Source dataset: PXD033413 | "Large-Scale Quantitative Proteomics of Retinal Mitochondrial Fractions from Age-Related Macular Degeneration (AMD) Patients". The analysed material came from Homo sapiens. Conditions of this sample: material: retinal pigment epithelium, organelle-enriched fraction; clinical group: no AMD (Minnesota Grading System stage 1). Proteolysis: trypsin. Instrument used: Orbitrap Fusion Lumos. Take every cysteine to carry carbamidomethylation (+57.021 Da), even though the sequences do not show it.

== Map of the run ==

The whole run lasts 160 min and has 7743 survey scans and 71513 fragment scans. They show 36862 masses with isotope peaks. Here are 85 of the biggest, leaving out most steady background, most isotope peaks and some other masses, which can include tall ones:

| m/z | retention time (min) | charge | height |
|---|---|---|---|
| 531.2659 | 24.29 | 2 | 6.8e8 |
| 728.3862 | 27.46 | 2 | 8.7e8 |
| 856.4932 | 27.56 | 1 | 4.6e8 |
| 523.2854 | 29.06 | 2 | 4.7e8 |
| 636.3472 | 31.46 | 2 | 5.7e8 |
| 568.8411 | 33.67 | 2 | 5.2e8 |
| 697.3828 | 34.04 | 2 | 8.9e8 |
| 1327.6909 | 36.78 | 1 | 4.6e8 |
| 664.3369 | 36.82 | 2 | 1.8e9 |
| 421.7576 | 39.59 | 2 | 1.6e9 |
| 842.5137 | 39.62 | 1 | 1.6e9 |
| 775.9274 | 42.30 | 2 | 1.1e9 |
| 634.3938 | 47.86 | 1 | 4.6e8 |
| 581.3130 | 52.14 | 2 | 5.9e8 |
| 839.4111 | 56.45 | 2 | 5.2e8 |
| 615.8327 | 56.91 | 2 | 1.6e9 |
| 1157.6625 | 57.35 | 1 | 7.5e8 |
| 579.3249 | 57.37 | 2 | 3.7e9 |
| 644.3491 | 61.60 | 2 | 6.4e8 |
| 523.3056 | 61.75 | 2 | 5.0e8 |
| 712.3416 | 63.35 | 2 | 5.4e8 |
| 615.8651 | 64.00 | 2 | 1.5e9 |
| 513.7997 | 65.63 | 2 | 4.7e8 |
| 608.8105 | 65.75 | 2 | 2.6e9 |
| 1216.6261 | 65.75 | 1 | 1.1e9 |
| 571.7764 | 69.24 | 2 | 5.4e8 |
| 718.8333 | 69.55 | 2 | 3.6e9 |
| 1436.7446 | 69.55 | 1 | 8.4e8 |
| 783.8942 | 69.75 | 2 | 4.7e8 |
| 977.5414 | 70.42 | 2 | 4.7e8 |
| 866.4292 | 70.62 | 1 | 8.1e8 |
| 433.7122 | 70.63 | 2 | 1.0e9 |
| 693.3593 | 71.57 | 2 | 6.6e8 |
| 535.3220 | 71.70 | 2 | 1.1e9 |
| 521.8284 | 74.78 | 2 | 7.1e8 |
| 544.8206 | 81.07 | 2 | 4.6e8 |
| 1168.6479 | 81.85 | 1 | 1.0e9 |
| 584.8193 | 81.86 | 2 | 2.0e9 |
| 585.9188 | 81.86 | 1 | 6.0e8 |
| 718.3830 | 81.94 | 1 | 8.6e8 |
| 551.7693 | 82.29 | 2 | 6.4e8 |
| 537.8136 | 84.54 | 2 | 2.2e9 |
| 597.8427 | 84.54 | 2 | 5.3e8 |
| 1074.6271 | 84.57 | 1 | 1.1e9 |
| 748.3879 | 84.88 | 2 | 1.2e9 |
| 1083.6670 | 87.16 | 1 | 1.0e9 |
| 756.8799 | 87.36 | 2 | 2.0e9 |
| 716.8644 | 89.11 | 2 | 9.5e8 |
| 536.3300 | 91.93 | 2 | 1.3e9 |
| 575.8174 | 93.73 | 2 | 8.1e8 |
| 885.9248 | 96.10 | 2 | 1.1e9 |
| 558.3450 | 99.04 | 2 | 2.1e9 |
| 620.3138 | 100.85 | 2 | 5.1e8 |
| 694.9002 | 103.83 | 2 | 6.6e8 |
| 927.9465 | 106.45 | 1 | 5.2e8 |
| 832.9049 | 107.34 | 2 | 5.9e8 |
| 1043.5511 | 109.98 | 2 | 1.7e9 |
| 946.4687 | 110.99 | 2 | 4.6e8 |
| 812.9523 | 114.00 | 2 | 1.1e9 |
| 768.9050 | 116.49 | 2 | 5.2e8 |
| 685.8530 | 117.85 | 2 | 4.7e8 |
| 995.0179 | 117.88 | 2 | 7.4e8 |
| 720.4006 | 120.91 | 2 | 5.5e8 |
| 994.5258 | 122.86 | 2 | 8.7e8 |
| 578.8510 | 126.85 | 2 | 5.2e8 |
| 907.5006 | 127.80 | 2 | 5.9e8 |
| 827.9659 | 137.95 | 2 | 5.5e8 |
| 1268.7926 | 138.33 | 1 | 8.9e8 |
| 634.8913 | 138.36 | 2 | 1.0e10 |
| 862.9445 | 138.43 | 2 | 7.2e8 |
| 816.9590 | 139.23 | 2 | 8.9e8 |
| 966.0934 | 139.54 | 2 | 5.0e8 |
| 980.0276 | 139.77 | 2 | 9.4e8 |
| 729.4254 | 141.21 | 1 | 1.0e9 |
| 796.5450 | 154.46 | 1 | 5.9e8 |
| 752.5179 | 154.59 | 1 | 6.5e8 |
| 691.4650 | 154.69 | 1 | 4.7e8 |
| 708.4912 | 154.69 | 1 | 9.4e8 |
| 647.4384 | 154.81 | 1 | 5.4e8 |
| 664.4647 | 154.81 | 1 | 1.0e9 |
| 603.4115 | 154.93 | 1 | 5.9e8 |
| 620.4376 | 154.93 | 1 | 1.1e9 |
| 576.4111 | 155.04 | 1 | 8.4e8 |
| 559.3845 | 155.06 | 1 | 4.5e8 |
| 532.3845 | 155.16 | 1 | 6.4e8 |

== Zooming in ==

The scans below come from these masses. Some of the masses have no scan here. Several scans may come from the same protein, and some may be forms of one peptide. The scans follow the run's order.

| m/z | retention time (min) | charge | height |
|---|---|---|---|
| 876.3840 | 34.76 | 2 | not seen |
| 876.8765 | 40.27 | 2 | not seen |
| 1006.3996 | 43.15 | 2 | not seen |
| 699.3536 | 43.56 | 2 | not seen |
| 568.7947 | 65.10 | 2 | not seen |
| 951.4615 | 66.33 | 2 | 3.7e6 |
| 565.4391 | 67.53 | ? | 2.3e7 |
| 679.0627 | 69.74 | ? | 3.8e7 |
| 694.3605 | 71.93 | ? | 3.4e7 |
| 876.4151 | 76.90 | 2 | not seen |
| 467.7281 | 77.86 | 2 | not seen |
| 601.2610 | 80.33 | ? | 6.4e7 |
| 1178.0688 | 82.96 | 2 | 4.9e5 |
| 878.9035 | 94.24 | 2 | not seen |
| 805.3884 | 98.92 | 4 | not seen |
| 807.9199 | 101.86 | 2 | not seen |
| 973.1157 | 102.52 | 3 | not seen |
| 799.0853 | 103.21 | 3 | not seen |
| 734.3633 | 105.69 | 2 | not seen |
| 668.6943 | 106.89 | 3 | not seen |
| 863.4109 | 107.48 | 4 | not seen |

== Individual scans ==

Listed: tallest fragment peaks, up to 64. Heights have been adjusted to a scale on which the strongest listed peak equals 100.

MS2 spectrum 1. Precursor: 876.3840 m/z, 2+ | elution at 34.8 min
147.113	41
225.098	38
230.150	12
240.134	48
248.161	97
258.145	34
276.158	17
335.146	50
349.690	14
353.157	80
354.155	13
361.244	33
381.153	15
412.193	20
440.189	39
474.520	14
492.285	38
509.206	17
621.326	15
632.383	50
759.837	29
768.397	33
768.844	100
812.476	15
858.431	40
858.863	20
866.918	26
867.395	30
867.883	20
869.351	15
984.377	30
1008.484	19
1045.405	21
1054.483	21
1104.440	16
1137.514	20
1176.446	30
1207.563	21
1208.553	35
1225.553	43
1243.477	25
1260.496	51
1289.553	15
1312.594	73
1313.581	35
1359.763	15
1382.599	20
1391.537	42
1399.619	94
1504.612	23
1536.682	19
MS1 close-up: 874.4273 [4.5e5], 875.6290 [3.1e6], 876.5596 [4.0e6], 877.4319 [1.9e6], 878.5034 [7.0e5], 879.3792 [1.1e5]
Assigned peaks:
| m/z | ion |
|---|---|
| 768.844 | y14++ |
| 248.161 | y2 |
| 1399.619 | y13 |
| 353.157 | b3 |
| 1312.594 | y12 |
| 1260.496 | b12 |
| 335.146 | b3-H2O |
| 1225.553 | y11 |
| 1391.537 | b13 |
| 147.113 | y1 |
| 440.189 | b4 |
| 225.098 | int HS |
| 492.285 | y4 |
| 361.244 | y3 |
| 768.397 | y6 |
| 984.377 | b10 |
| 759.837 | y14-H2O++ |
| 1504.612 | b14 |
| 1054.483 | y9 |
| 867.883 | parent-NH3++ |
| 1382.599 | y13-NH3 |
| 412.193 | a4 |
| 1536.682 | y14 |
| 509.206 | b5-H2O |
| 621.326 | y5 |
| 869.351 | b9 |
| 230.150 | y2-H2O |
Proposed sequence: SQHSSGNGNDFEMITK (99%)

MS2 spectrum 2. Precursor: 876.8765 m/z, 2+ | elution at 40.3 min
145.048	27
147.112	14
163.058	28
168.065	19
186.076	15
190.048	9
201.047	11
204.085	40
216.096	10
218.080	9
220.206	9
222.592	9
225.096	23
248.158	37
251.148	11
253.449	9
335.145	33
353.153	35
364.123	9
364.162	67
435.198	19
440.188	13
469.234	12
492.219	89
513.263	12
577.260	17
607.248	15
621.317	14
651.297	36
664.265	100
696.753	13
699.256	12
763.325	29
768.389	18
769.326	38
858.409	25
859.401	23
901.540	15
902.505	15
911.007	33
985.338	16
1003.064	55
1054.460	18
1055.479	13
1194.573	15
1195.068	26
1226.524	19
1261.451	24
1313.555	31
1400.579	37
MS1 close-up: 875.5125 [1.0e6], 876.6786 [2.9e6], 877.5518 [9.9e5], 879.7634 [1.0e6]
Against scan 1, the neutral mass is about 0.98 Da heavier. Shared peaks include that scan's b3, b4, y1, y2, y5 and y6. Moved by the same mass, divided by the ion's charge: scan 1's y11 to 1226.524, y12 to 1313.555, y13 to 1400.579, y14++ to 769.326.
Assigned peaks:
| m/z | ion |
|---|---|
| 769.326 | y14++ |
| 1400.579 | y13 |
| 248.158 | y2 |
| 353.153 | b3 |
| 335.145 | b3-H2O |
| 1313.555 | y12 |
| 1261.451 | b12 |
| 1226.524 | y11 |
| 768.389 | y6 |
| 621.317 | y5 |
| 147.112 | y1 |
| 696.753 | b13++ |
| 440.188 | b4 |
| 699.256 | b7 |
| 216.096 | b2 |
Proposed sequence: SQHSSGN[Deamidated]GNDFEMITK (98%)

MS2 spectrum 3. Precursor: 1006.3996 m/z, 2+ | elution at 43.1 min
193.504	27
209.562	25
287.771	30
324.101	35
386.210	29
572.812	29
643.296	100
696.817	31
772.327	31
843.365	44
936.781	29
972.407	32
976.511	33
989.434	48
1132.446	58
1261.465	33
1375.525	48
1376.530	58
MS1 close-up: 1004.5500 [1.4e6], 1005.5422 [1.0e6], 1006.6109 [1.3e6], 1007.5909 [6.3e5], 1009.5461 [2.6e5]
Assigned peaks:
| m/z | ion |
|---|---|
| 643.296 | y6 |
| 1132.446 | y10 |
| 1376.530 | y12 iso1 |
| 1375.525 | y12 |
| 843.365 | y8 |
| 324.101 | b2 |
| 1261.465 | y11 |
| 972.407 | y9 |
| 772.327 | y7 |
| 386.210 | y4 |
Proposed sequence: YCVDVNECEAEPCGPGR (99%)

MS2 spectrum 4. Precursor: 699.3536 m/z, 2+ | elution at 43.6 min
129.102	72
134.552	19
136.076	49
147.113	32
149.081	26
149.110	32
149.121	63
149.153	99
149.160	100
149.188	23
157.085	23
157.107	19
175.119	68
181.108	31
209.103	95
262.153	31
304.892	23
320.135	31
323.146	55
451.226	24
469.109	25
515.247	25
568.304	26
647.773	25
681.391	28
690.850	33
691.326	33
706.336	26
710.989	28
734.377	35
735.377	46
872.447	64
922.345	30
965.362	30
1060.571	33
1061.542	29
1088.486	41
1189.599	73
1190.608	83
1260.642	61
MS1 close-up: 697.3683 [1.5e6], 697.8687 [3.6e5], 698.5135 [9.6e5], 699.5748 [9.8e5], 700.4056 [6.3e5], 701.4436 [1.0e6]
Assigned peaks:
| m/z | ion |
|---|---|
| 209.103 | b2 |
| 1190.608 | y10 iso1 |
| 1189.599 | y10 |
| 175.119 | y1 |
| 1260.642 | y11 |
| 1060.571 | y9 |
| 690.850 | parent-NH3++ |
| 181.108 | a2 |
| 320.135 | b3-H2O |
| 262.153 | y2 |
| 706.336 | y6 |
| 451.226 | b4 |
| 157.107 | y1-H2O |
Proposed sequence: HAELQISDIESR (99%)

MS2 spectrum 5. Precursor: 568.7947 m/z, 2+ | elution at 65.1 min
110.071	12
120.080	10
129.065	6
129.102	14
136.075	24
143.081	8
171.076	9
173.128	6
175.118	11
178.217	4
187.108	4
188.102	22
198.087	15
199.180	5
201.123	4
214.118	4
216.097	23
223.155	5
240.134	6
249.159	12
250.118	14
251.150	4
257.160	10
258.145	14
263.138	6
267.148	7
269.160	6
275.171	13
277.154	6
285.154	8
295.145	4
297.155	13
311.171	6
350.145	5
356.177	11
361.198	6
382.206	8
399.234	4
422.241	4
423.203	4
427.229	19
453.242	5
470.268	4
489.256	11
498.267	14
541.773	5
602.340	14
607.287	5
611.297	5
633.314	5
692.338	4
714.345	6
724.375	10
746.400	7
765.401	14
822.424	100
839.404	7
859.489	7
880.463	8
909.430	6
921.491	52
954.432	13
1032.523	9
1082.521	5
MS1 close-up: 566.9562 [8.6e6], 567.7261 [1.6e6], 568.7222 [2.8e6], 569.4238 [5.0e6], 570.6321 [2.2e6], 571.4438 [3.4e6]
Assigned peaks:
| m/z | ion |
|---|---|
| 822.424 | y6 |
| 921.491 | y7 |
| 136.075 | imm(Y) |
| 216.097 | b2 |
| 188.102 | a2 |
| 198.087 | b2-H2O |
| 602.340 | y4 |
| 258.145 | int TVG |
| 765.401 | y5 |
| 297.155 | b3-H2O |
| 249.159 | int YL-CO |
| 175.118 | y1 |
| 489.256 | y3 |
| 361.198 | y2 |
| 277.154 | int YL |
| 240.134 | int TVG-H2O |
| 173.128 | int TV-CO |
| 201.123 | int TV |
Proposed sequence: NTVGYLQWR (99%)

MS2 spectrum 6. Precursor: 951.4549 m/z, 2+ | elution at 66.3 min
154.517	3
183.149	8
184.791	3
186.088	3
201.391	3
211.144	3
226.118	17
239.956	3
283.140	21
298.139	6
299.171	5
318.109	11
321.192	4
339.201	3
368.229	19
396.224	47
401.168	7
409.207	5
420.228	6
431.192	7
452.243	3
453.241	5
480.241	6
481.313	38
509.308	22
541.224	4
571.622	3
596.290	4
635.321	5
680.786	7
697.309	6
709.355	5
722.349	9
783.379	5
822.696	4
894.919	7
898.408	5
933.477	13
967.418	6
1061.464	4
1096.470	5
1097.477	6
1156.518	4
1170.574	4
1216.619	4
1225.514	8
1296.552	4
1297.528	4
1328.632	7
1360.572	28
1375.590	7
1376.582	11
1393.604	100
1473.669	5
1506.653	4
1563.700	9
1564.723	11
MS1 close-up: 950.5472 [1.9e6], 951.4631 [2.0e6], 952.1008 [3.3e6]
Assigned peaks:
| m/z | ion |
|---|---|
| 1393.604 | y12 |
| 396.224 | b4 |
| 481.313 | a5 |
| 509.308 | b5 |
| 283.140 | int PQG |
| 368.229 | a4 |
| 226.118 | int PQ |
| 1376.582 | y12-NH3 |
| 1563.700 | y14 |
| 722.349 | y6 |
| 183.149 | a2 |
| 1225.514 | y10 |
| 894.919 | y16++ |
| 1375.590 | y12-H2O |
| 697.309 | y12++ |
| 298.139 | int PAE |
| 420.228 | y3 |
| 1097.477 | y9 iso1 |
| 1096.470 | y9 |
| 299.171 | int QGL |
| 635.321 | y5 |
| 1296.552 | y11 |
| 321.192 | b3-H2O |
| 541.224 | int PAEEN |
| 186.088 | int QG |
| 339.201 | b3 |
| 211.144 | b2 |
Proposed sequence: LPQGLPAEENMSNTCLK (99%)

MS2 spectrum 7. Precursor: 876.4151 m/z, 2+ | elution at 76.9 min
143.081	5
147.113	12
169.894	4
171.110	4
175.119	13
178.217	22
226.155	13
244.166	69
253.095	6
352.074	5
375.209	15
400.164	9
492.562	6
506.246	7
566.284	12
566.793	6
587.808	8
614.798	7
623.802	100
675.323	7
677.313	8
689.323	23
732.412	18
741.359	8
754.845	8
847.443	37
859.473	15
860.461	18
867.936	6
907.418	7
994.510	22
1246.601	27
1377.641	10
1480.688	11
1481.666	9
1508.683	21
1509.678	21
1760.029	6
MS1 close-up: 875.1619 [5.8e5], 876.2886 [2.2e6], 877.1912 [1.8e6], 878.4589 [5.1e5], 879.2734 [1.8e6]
Assigned peaks:
| m/z | ion |
|---|---|
| 623.802 | b10++ |
| 244.166 | y2 |
| 847.443 | b7 |
| 1246.601 | b10 |
| 689.323 | b11++ |
| 994.510 | b8 |
| 1509.678 | b12 iso1 |
| 1508.683 | b12 |
| 732.412 | b6 |
| 375.209 | y3 |
| 226.155 | y2-H2O |
| 566.284 | b9++ |
| 147.113 | y1 |
| 1480.688 | a12 |
| 1377.641 | b11 |
| 400.164 | int DFH |
| 754.845 | b12++ |
| 614.798 | b10-H2O++ |
| 506.246 | y4 |
| 253.095 | int HD |
Proposed sequence: RVFITDDFHDMMPK (99%)

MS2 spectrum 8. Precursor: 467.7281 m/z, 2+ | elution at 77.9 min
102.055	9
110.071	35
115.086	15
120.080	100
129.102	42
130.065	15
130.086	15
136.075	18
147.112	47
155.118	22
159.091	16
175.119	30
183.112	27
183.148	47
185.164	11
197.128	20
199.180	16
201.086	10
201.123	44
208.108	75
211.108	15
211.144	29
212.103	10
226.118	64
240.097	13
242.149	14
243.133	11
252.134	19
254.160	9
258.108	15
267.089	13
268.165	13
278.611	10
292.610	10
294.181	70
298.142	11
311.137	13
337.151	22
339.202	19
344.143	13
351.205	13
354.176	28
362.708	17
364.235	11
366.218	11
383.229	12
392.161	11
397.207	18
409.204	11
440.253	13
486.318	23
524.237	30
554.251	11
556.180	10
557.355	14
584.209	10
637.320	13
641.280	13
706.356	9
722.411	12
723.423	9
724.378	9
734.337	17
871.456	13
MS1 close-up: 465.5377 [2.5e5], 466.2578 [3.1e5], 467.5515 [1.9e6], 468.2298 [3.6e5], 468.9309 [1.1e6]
Assigned peaks:
| m/z | ion |
|---|---|
| 120.080 | imm(F) |
| 294.181 | y2 |
| 147.112 | y1 |
| 129.102 | y1-H2O |
| 524.237 | y4 |
| 183.112 | a2 |
| 130.086 | y1-NH3 |
| 211.108 | b2 |
| 344.143 | int LDD |
| 641.280 | b6 |
| 637.320 | y5 |
| 298.142 | b3 |
| 409.204 | y3 |
Proposed sequence: D[Dehydrated]LSLDDFK (85%)

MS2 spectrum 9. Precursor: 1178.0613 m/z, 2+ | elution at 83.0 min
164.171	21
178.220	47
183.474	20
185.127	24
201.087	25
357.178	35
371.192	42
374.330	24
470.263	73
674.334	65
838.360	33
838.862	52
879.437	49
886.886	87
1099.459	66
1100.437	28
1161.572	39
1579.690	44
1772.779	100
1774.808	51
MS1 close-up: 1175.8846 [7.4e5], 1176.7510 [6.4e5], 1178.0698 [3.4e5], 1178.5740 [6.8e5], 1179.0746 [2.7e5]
Assigned peaks:
| m/z | ion |
|---|---|
| 1772.779 | y16 |
| 886.886 | y16++ |
| 470.263 | b5 |
| 674.334 | y6 |
| 838.862 | y15++ iso1 |
| 838.360 | y15++ |
| 185.127 | b2 |
Proposed sequence: AIVDALPPPCESACTVPTDVDK (60%)

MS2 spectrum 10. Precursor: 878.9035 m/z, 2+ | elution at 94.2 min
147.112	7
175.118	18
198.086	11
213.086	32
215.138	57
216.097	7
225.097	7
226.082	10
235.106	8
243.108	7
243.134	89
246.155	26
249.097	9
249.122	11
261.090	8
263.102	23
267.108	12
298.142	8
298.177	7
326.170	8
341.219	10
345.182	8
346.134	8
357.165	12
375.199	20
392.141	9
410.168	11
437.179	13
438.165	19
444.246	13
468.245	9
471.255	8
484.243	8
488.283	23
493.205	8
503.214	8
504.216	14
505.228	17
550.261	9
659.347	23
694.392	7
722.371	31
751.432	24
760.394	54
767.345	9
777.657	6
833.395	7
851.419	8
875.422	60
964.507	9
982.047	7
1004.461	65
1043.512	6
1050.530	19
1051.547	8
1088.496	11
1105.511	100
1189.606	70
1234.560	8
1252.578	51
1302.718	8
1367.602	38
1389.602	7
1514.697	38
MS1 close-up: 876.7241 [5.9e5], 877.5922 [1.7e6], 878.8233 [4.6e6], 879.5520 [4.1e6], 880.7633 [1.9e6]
Assigned peaks:
| m/z | ion |
|---|---|
| 1105.511 | y10 |
| 243.134 | b2 |
| 1004.461 | y9 |
| 875.422 | y8 |
| 215.138 | a2 |
| 760.394 | y7 |
| 1252.578 | y11 |
| 1367.602 | y12 |
| 246.155 | y2 |
| 488.283 | y4 |
| 263.102 | int FD |
| 659.347 | y6 |
| 375.199 | y3 |
| 175.118 | y1 |
| 505.228 | b4 |
| 410.168 | int FDF |
| 249.122 | int FT |
| 1088.496 | y10-NH3 |
| 1234.560 | y11-H2O |
| 235.106 | int FD-CO |
| 471.255 | y4-NH3 |
Proposed sequence: LEFDFTEDTGNIEAR (99%)

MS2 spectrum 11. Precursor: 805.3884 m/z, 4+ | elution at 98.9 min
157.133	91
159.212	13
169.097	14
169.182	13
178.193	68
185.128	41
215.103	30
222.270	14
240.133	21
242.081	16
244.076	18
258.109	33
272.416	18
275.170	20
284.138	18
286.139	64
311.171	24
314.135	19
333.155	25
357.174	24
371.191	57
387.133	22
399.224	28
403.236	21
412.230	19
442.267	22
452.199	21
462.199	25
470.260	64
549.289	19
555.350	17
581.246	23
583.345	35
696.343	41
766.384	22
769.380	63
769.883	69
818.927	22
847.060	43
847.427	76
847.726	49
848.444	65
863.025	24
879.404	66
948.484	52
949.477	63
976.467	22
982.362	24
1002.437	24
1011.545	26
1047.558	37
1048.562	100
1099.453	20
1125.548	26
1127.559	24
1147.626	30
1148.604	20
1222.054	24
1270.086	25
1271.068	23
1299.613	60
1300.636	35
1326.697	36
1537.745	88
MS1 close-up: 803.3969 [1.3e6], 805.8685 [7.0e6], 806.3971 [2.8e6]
Assigned peaks:
| m/z | ion |
|---|---|
| 157.133 | a2 |
| 1537.745 | y12 |
| 769.883 | y12++ iso1 |
| 879.404 | y22+++ |
| 470.260 | b5 |
| 286.139 | int VDA |
| 769.380 | y12++ |
| 847.060 | y21+++ |
| 185.128 | b2 |
| 583.345 | b6 |
| 399.224 | b4 |
| 1125.548 | y8 |
| 1270.086 | y21++ |
| 387.133 | int PCE |
| 976.467 | y16-NH3++ |
| 442.267 | a5 |
| 452.199 | int PPPC |
| 275.170 | y2 |
| 549.289 | y4 |
| 314.135 | int PTD |
| 412.230 | y3 |
| 555.350 | a6 |
Proposed sequence: AIVDALPPPCESACTVPTDVDKWFHHQK (90%)

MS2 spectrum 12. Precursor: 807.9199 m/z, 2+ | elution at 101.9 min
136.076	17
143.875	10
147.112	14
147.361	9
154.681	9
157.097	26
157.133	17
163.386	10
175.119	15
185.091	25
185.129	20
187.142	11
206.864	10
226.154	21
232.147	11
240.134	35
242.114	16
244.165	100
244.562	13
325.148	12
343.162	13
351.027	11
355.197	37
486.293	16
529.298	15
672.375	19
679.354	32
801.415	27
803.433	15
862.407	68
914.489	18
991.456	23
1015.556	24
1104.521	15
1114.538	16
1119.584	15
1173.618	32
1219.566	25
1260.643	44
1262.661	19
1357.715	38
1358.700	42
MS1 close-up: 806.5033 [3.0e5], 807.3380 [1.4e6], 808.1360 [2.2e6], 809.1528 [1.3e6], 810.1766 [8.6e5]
Assigned peaks:
| m/z | ion |
|---|---|
| 244.165 | y2 |
| 1260.643 | y11 |
| 1357.715 | y12 |
| 355.197 | b4 |
| 240.134 | b3-H2O |
| 679.354 | y12++ |
| 1173.618 | y10 |
| 801.415 | y6 |
| 157.097 | int PS-CO |
| 185.091 | int PS |
| 1015.556 | y8 |
| 226.154 | y2-H2O |
| 672.375 | y5 |
| 914.489 | y7 |
| 486.293 | y4 |
| 242.114 | int PSG |
| 147.112 | y1 |
| 343.162 | int PSGT |
Proposed sequence: GSLPSGTTIEWLEPK (99%)

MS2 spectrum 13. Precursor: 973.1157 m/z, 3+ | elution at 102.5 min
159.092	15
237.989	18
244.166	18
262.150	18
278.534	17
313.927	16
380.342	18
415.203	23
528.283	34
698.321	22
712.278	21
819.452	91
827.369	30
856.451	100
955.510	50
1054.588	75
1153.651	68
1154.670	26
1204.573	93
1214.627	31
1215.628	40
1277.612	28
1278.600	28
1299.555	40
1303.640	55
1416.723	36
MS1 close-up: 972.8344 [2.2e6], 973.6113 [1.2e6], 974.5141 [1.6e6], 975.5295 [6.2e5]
Assigned peaks:
| m/z | ion |
|---|---|
| 819.452 | y7 |
| 1299.555 | b12 |
| 827.369 | b8 |
| 1277.612 | y11 |
| 698.321 | b7 |
| 244.166 | y2 |
Proposed sequence: VGHMSSVELDDELLDPDMDPPHPFPK (60%)

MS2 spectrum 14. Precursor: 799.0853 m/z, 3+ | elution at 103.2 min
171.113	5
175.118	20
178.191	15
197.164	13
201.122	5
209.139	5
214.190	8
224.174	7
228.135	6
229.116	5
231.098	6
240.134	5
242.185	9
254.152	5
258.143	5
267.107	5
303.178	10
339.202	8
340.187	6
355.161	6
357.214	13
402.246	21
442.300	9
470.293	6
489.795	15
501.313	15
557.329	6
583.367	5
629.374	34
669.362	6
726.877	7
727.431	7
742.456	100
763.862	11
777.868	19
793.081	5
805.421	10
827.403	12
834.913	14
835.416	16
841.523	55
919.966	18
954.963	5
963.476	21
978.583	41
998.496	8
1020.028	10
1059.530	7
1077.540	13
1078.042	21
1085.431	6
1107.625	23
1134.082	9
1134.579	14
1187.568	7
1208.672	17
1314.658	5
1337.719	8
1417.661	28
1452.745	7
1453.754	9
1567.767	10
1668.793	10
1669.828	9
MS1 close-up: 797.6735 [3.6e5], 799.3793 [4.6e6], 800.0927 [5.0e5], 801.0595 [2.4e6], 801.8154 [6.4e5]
Assigned peaks:
| m/z | ion |
|---|---|
| 742.456 | y6 |
| 841.523 | y7 |
| 978.583 | y8 |
| 629.374 | y5 |
| 1417.661 | b13 |
| 1107.625 | y9 |
| 402.246 | y3 |
| 1078.042 | y19++ iso1 |
| 963.476 | y17++ |
| 175.118 | y1 |
| 777.868 | b14++ |
| 919.966 | y16++ |
| 1208.672 | y10 |
| 835.416 | y14++ iso1 |
| 489.795 | y8++ |
| 501.313 | y4 |
| 1134.579 | y20++ iso1 |
| 834.913 | y14++ |
| 357.214 | b3 |
| 1077.540 | y19++ |
| 827.403 | b15++ |
| 1020.028 | y18++ |
| 1567.767 | y13 |
| 303.178 | y2 |
| 242.185 | b2 |
| 442.300 | a4 |
| 1134.082 | y20++ |
| 1453.754 | y12 iso1 |
| 1337.719 | y11 |
| 214.190 | a2 |
| 339.202 | b3-H2O |
| 224.174 | b2-H2O |
| 1187.568 | b11 |
| 727.431 | b7 |
| 726.877 | y12++ |
| 1452.745 | y12 |
| 231.098 | int ET |
| 340.187 | b3-NH3 |
| 228.135 | int QV |
| 669.362 | y11++ |
| 557.329 | b5 |
| 470.293 | b4 |
| 229.116 | int LD |
| 240.134 | int LSG-H2O |
| 793.081 | parent-H2O+++ |
| 201.122 | int LS |
| 954.963 | y17-NH3++ |
| 171.113 | int GL |
| 267.107 | int EH |
| 258.143 | int LSG |
Proposed sequence: KLDLSGLTDDETEHVLQVVQR (99%)

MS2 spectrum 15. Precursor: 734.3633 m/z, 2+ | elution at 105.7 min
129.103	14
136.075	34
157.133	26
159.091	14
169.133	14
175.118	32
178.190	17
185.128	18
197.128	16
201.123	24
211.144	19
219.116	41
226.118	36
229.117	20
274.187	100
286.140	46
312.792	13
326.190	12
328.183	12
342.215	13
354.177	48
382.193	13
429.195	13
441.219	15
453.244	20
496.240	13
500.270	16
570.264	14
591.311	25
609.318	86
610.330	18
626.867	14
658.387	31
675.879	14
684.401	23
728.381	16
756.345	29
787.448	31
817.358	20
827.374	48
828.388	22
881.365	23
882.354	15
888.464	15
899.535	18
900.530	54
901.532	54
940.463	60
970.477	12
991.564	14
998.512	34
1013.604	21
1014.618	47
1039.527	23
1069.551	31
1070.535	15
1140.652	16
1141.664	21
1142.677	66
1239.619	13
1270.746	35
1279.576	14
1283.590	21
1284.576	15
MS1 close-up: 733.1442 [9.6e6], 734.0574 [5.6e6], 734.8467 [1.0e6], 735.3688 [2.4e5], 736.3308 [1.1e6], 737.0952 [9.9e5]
Assigned peaks:
| m/z | ion |
|---|---|
| 940.463 | y7 |
| 827.374 | y6 |
| 175.118 | y1 |
| 756.345 | y5 |
| 157.133 | a2 |
| 1039.527 | y8 |
| 1283.590 | y10 |
| 185.128 | b2 |
| 441.219 | y3 |
| 159.091 | imm(W) |
| 570.264 | y4 |
| 429.195 | b4 |
Proposed sequence: LAEDVLAWEHER (99%)

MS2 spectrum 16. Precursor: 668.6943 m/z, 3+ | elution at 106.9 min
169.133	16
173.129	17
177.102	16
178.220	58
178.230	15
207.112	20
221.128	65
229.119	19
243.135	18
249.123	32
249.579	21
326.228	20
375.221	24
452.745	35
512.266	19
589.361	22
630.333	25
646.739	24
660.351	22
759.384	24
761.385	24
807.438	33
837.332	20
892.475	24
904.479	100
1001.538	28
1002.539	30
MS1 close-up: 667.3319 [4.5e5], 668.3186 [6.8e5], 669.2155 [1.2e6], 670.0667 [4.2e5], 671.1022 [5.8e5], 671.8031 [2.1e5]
Assigned peaks:
| m/z | ion |
|---|---|
| 904.479 | y8 |
| 452.745 | y8++ |
| 807.438 | y7 |
| 1002.539 | parent++ |
| 1001.538 | b9 |
| 375.221 | y3 |
| 589.361 | y5 |
| 660.351 | b6 |
| 207.112 | a2 |
Proposed sequence: FSAEKPVIEVPSMTILDK (90%)

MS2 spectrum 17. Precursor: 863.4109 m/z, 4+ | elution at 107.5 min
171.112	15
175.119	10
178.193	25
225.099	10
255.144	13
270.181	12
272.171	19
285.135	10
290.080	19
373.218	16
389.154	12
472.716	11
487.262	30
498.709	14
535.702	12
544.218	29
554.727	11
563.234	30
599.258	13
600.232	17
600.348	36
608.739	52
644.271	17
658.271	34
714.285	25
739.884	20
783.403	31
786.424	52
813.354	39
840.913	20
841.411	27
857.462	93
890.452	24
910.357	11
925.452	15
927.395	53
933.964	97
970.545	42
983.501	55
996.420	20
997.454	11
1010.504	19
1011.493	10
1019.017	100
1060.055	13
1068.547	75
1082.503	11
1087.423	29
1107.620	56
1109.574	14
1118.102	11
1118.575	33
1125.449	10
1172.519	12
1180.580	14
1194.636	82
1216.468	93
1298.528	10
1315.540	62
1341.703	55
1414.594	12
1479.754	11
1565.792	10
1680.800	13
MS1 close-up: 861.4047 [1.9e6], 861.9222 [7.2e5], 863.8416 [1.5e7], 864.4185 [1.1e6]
Assigned peaks:
| m/z | ion |
|---|---|
| 1019.017 | y18++ |
| 933.964 | y16++ |
| 1216.468 | b10 |
| 857.462 | y7 |
| 1194.636 | y10 |
| 1068.547 | y19++ |
| 1315.540 | b11 |
| 983.501 | y17++ |
| 1341.703 | y11 |
| 927.395 | b8 |
| 608.739 | b10++ |
| 786.424 | y6 |
| 970.545 | y8 |
| 813.354 | b7 |
| 600.348 | y5 |
| 658.271 | b11++ |
| 783.403 | y13++ |
| 487.262 | y4 |
| 1087.423 | b9 |
| 544.218 | b9++ |
| 841.411 | y14++ iso1 |
| 714.285 | b6 |
| 890.452 | y15++ |
| 840.913 | y14++ |
| 739.884 | y12++ |
| 272.171 | y2 |
| 290.080 | int CE |
| 1010.504 | y18-NH3++ |
| 600.232 | b10-NH3++ |
| 373.218 | y3 |
| 925.452 | y16-NH3++ |
| 171.112 | int VA |
| 1109.574 | y20-NH3++ |
| 255.144 | y2-NH3 |
| 599.258 | b5 |
| 535.702 | b9-NH3++ |
| 270.181 | int VVA |
| 1172.519 | b21++ |
| 1414.594 | b12 |
| 910.357 | b8-NH3 |
| 1565.792 | y13 |
| 225.099 | int SH |
| 285.135 | int FH |
| 175.119 | y1 |
Proposed sequence: ANEFHDVNCEVVAVSVDSHFSHLAWINTPR (99%)

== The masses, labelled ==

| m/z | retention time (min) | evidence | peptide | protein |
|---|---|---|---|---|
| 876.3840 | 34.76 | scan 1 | SQHSSGNGNDFEMITK | SEC62 |
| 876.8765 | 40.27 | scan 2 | SQHSSGN[Deamidated]GNDFEMITK | SEC62 |
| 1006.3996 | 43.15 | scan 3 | YCVDVNECEAEPCGPGR | LTBP3 |
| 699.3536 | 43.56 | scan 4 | HAELQISDIESR | MYRIP |
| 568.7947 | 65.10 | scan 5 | NTVGYLQWR | DNAJC11 |
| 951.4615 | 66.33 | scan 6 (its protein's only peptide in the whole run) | LPQGLPAEENMSNTCLK | MRPL30 (rests on one peptide) |
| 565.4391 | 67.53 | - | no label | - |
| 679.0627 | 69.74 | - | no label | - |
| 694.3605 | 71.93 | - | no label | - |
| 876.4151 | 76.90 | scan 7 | RVFITDDFHDMMPK | HSP90B1 |
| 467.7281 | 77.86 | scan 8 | D[Dehydrated]LSLDDFK | PRDX3 |
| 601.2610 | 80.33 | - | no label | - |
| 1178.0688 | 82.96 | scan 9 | AIVDALPPPCESACTVPTDVDK (uncertain) | PPA1, if the peptide is right |
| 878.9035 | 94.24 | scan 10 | LEFDFTEDTGNIEAR | TACC1 |
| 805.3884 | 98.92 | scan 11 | AIVDALPPPCESACTVPTDVDKWFHHQK | PPA1 |
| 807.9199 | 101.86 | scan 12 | GSLPSGTTIEWLEPK | OSBPL11 |
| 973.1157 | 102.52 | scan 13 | VGHMSSVELDDELLDPDMDPPHPFPK (uncertain) | CLCN7, if the peptide is right |
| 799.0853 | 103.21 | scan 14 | KLDLSGLTDDETEHVLQVVQR | MYRIP |
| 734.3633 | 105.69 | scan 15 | LAEDVLAWEHER | NCLN |
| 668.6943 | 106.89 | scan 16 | FSAEKPVIEVPSMTILDK | LRRC8D |
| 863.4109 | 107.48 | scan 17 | ANEFHDVNCEVVAVSVDSHFSHLAWINTPR | PRDX3 |

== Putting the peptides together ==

- Scans 4 and 14: 2 peptides of Rab effector MyRIP (MYRIP, Q8NFW9). These scans cover residues 4-24 and 750-761 of its 859 residues.
- Scans 8 and 17: 2 peptides of Thioredoxin-dependent peroxide reductase, mitochondrial (PRDX3, P30048). These scans cover residues 84-91 and 119-148 of its 256 residues.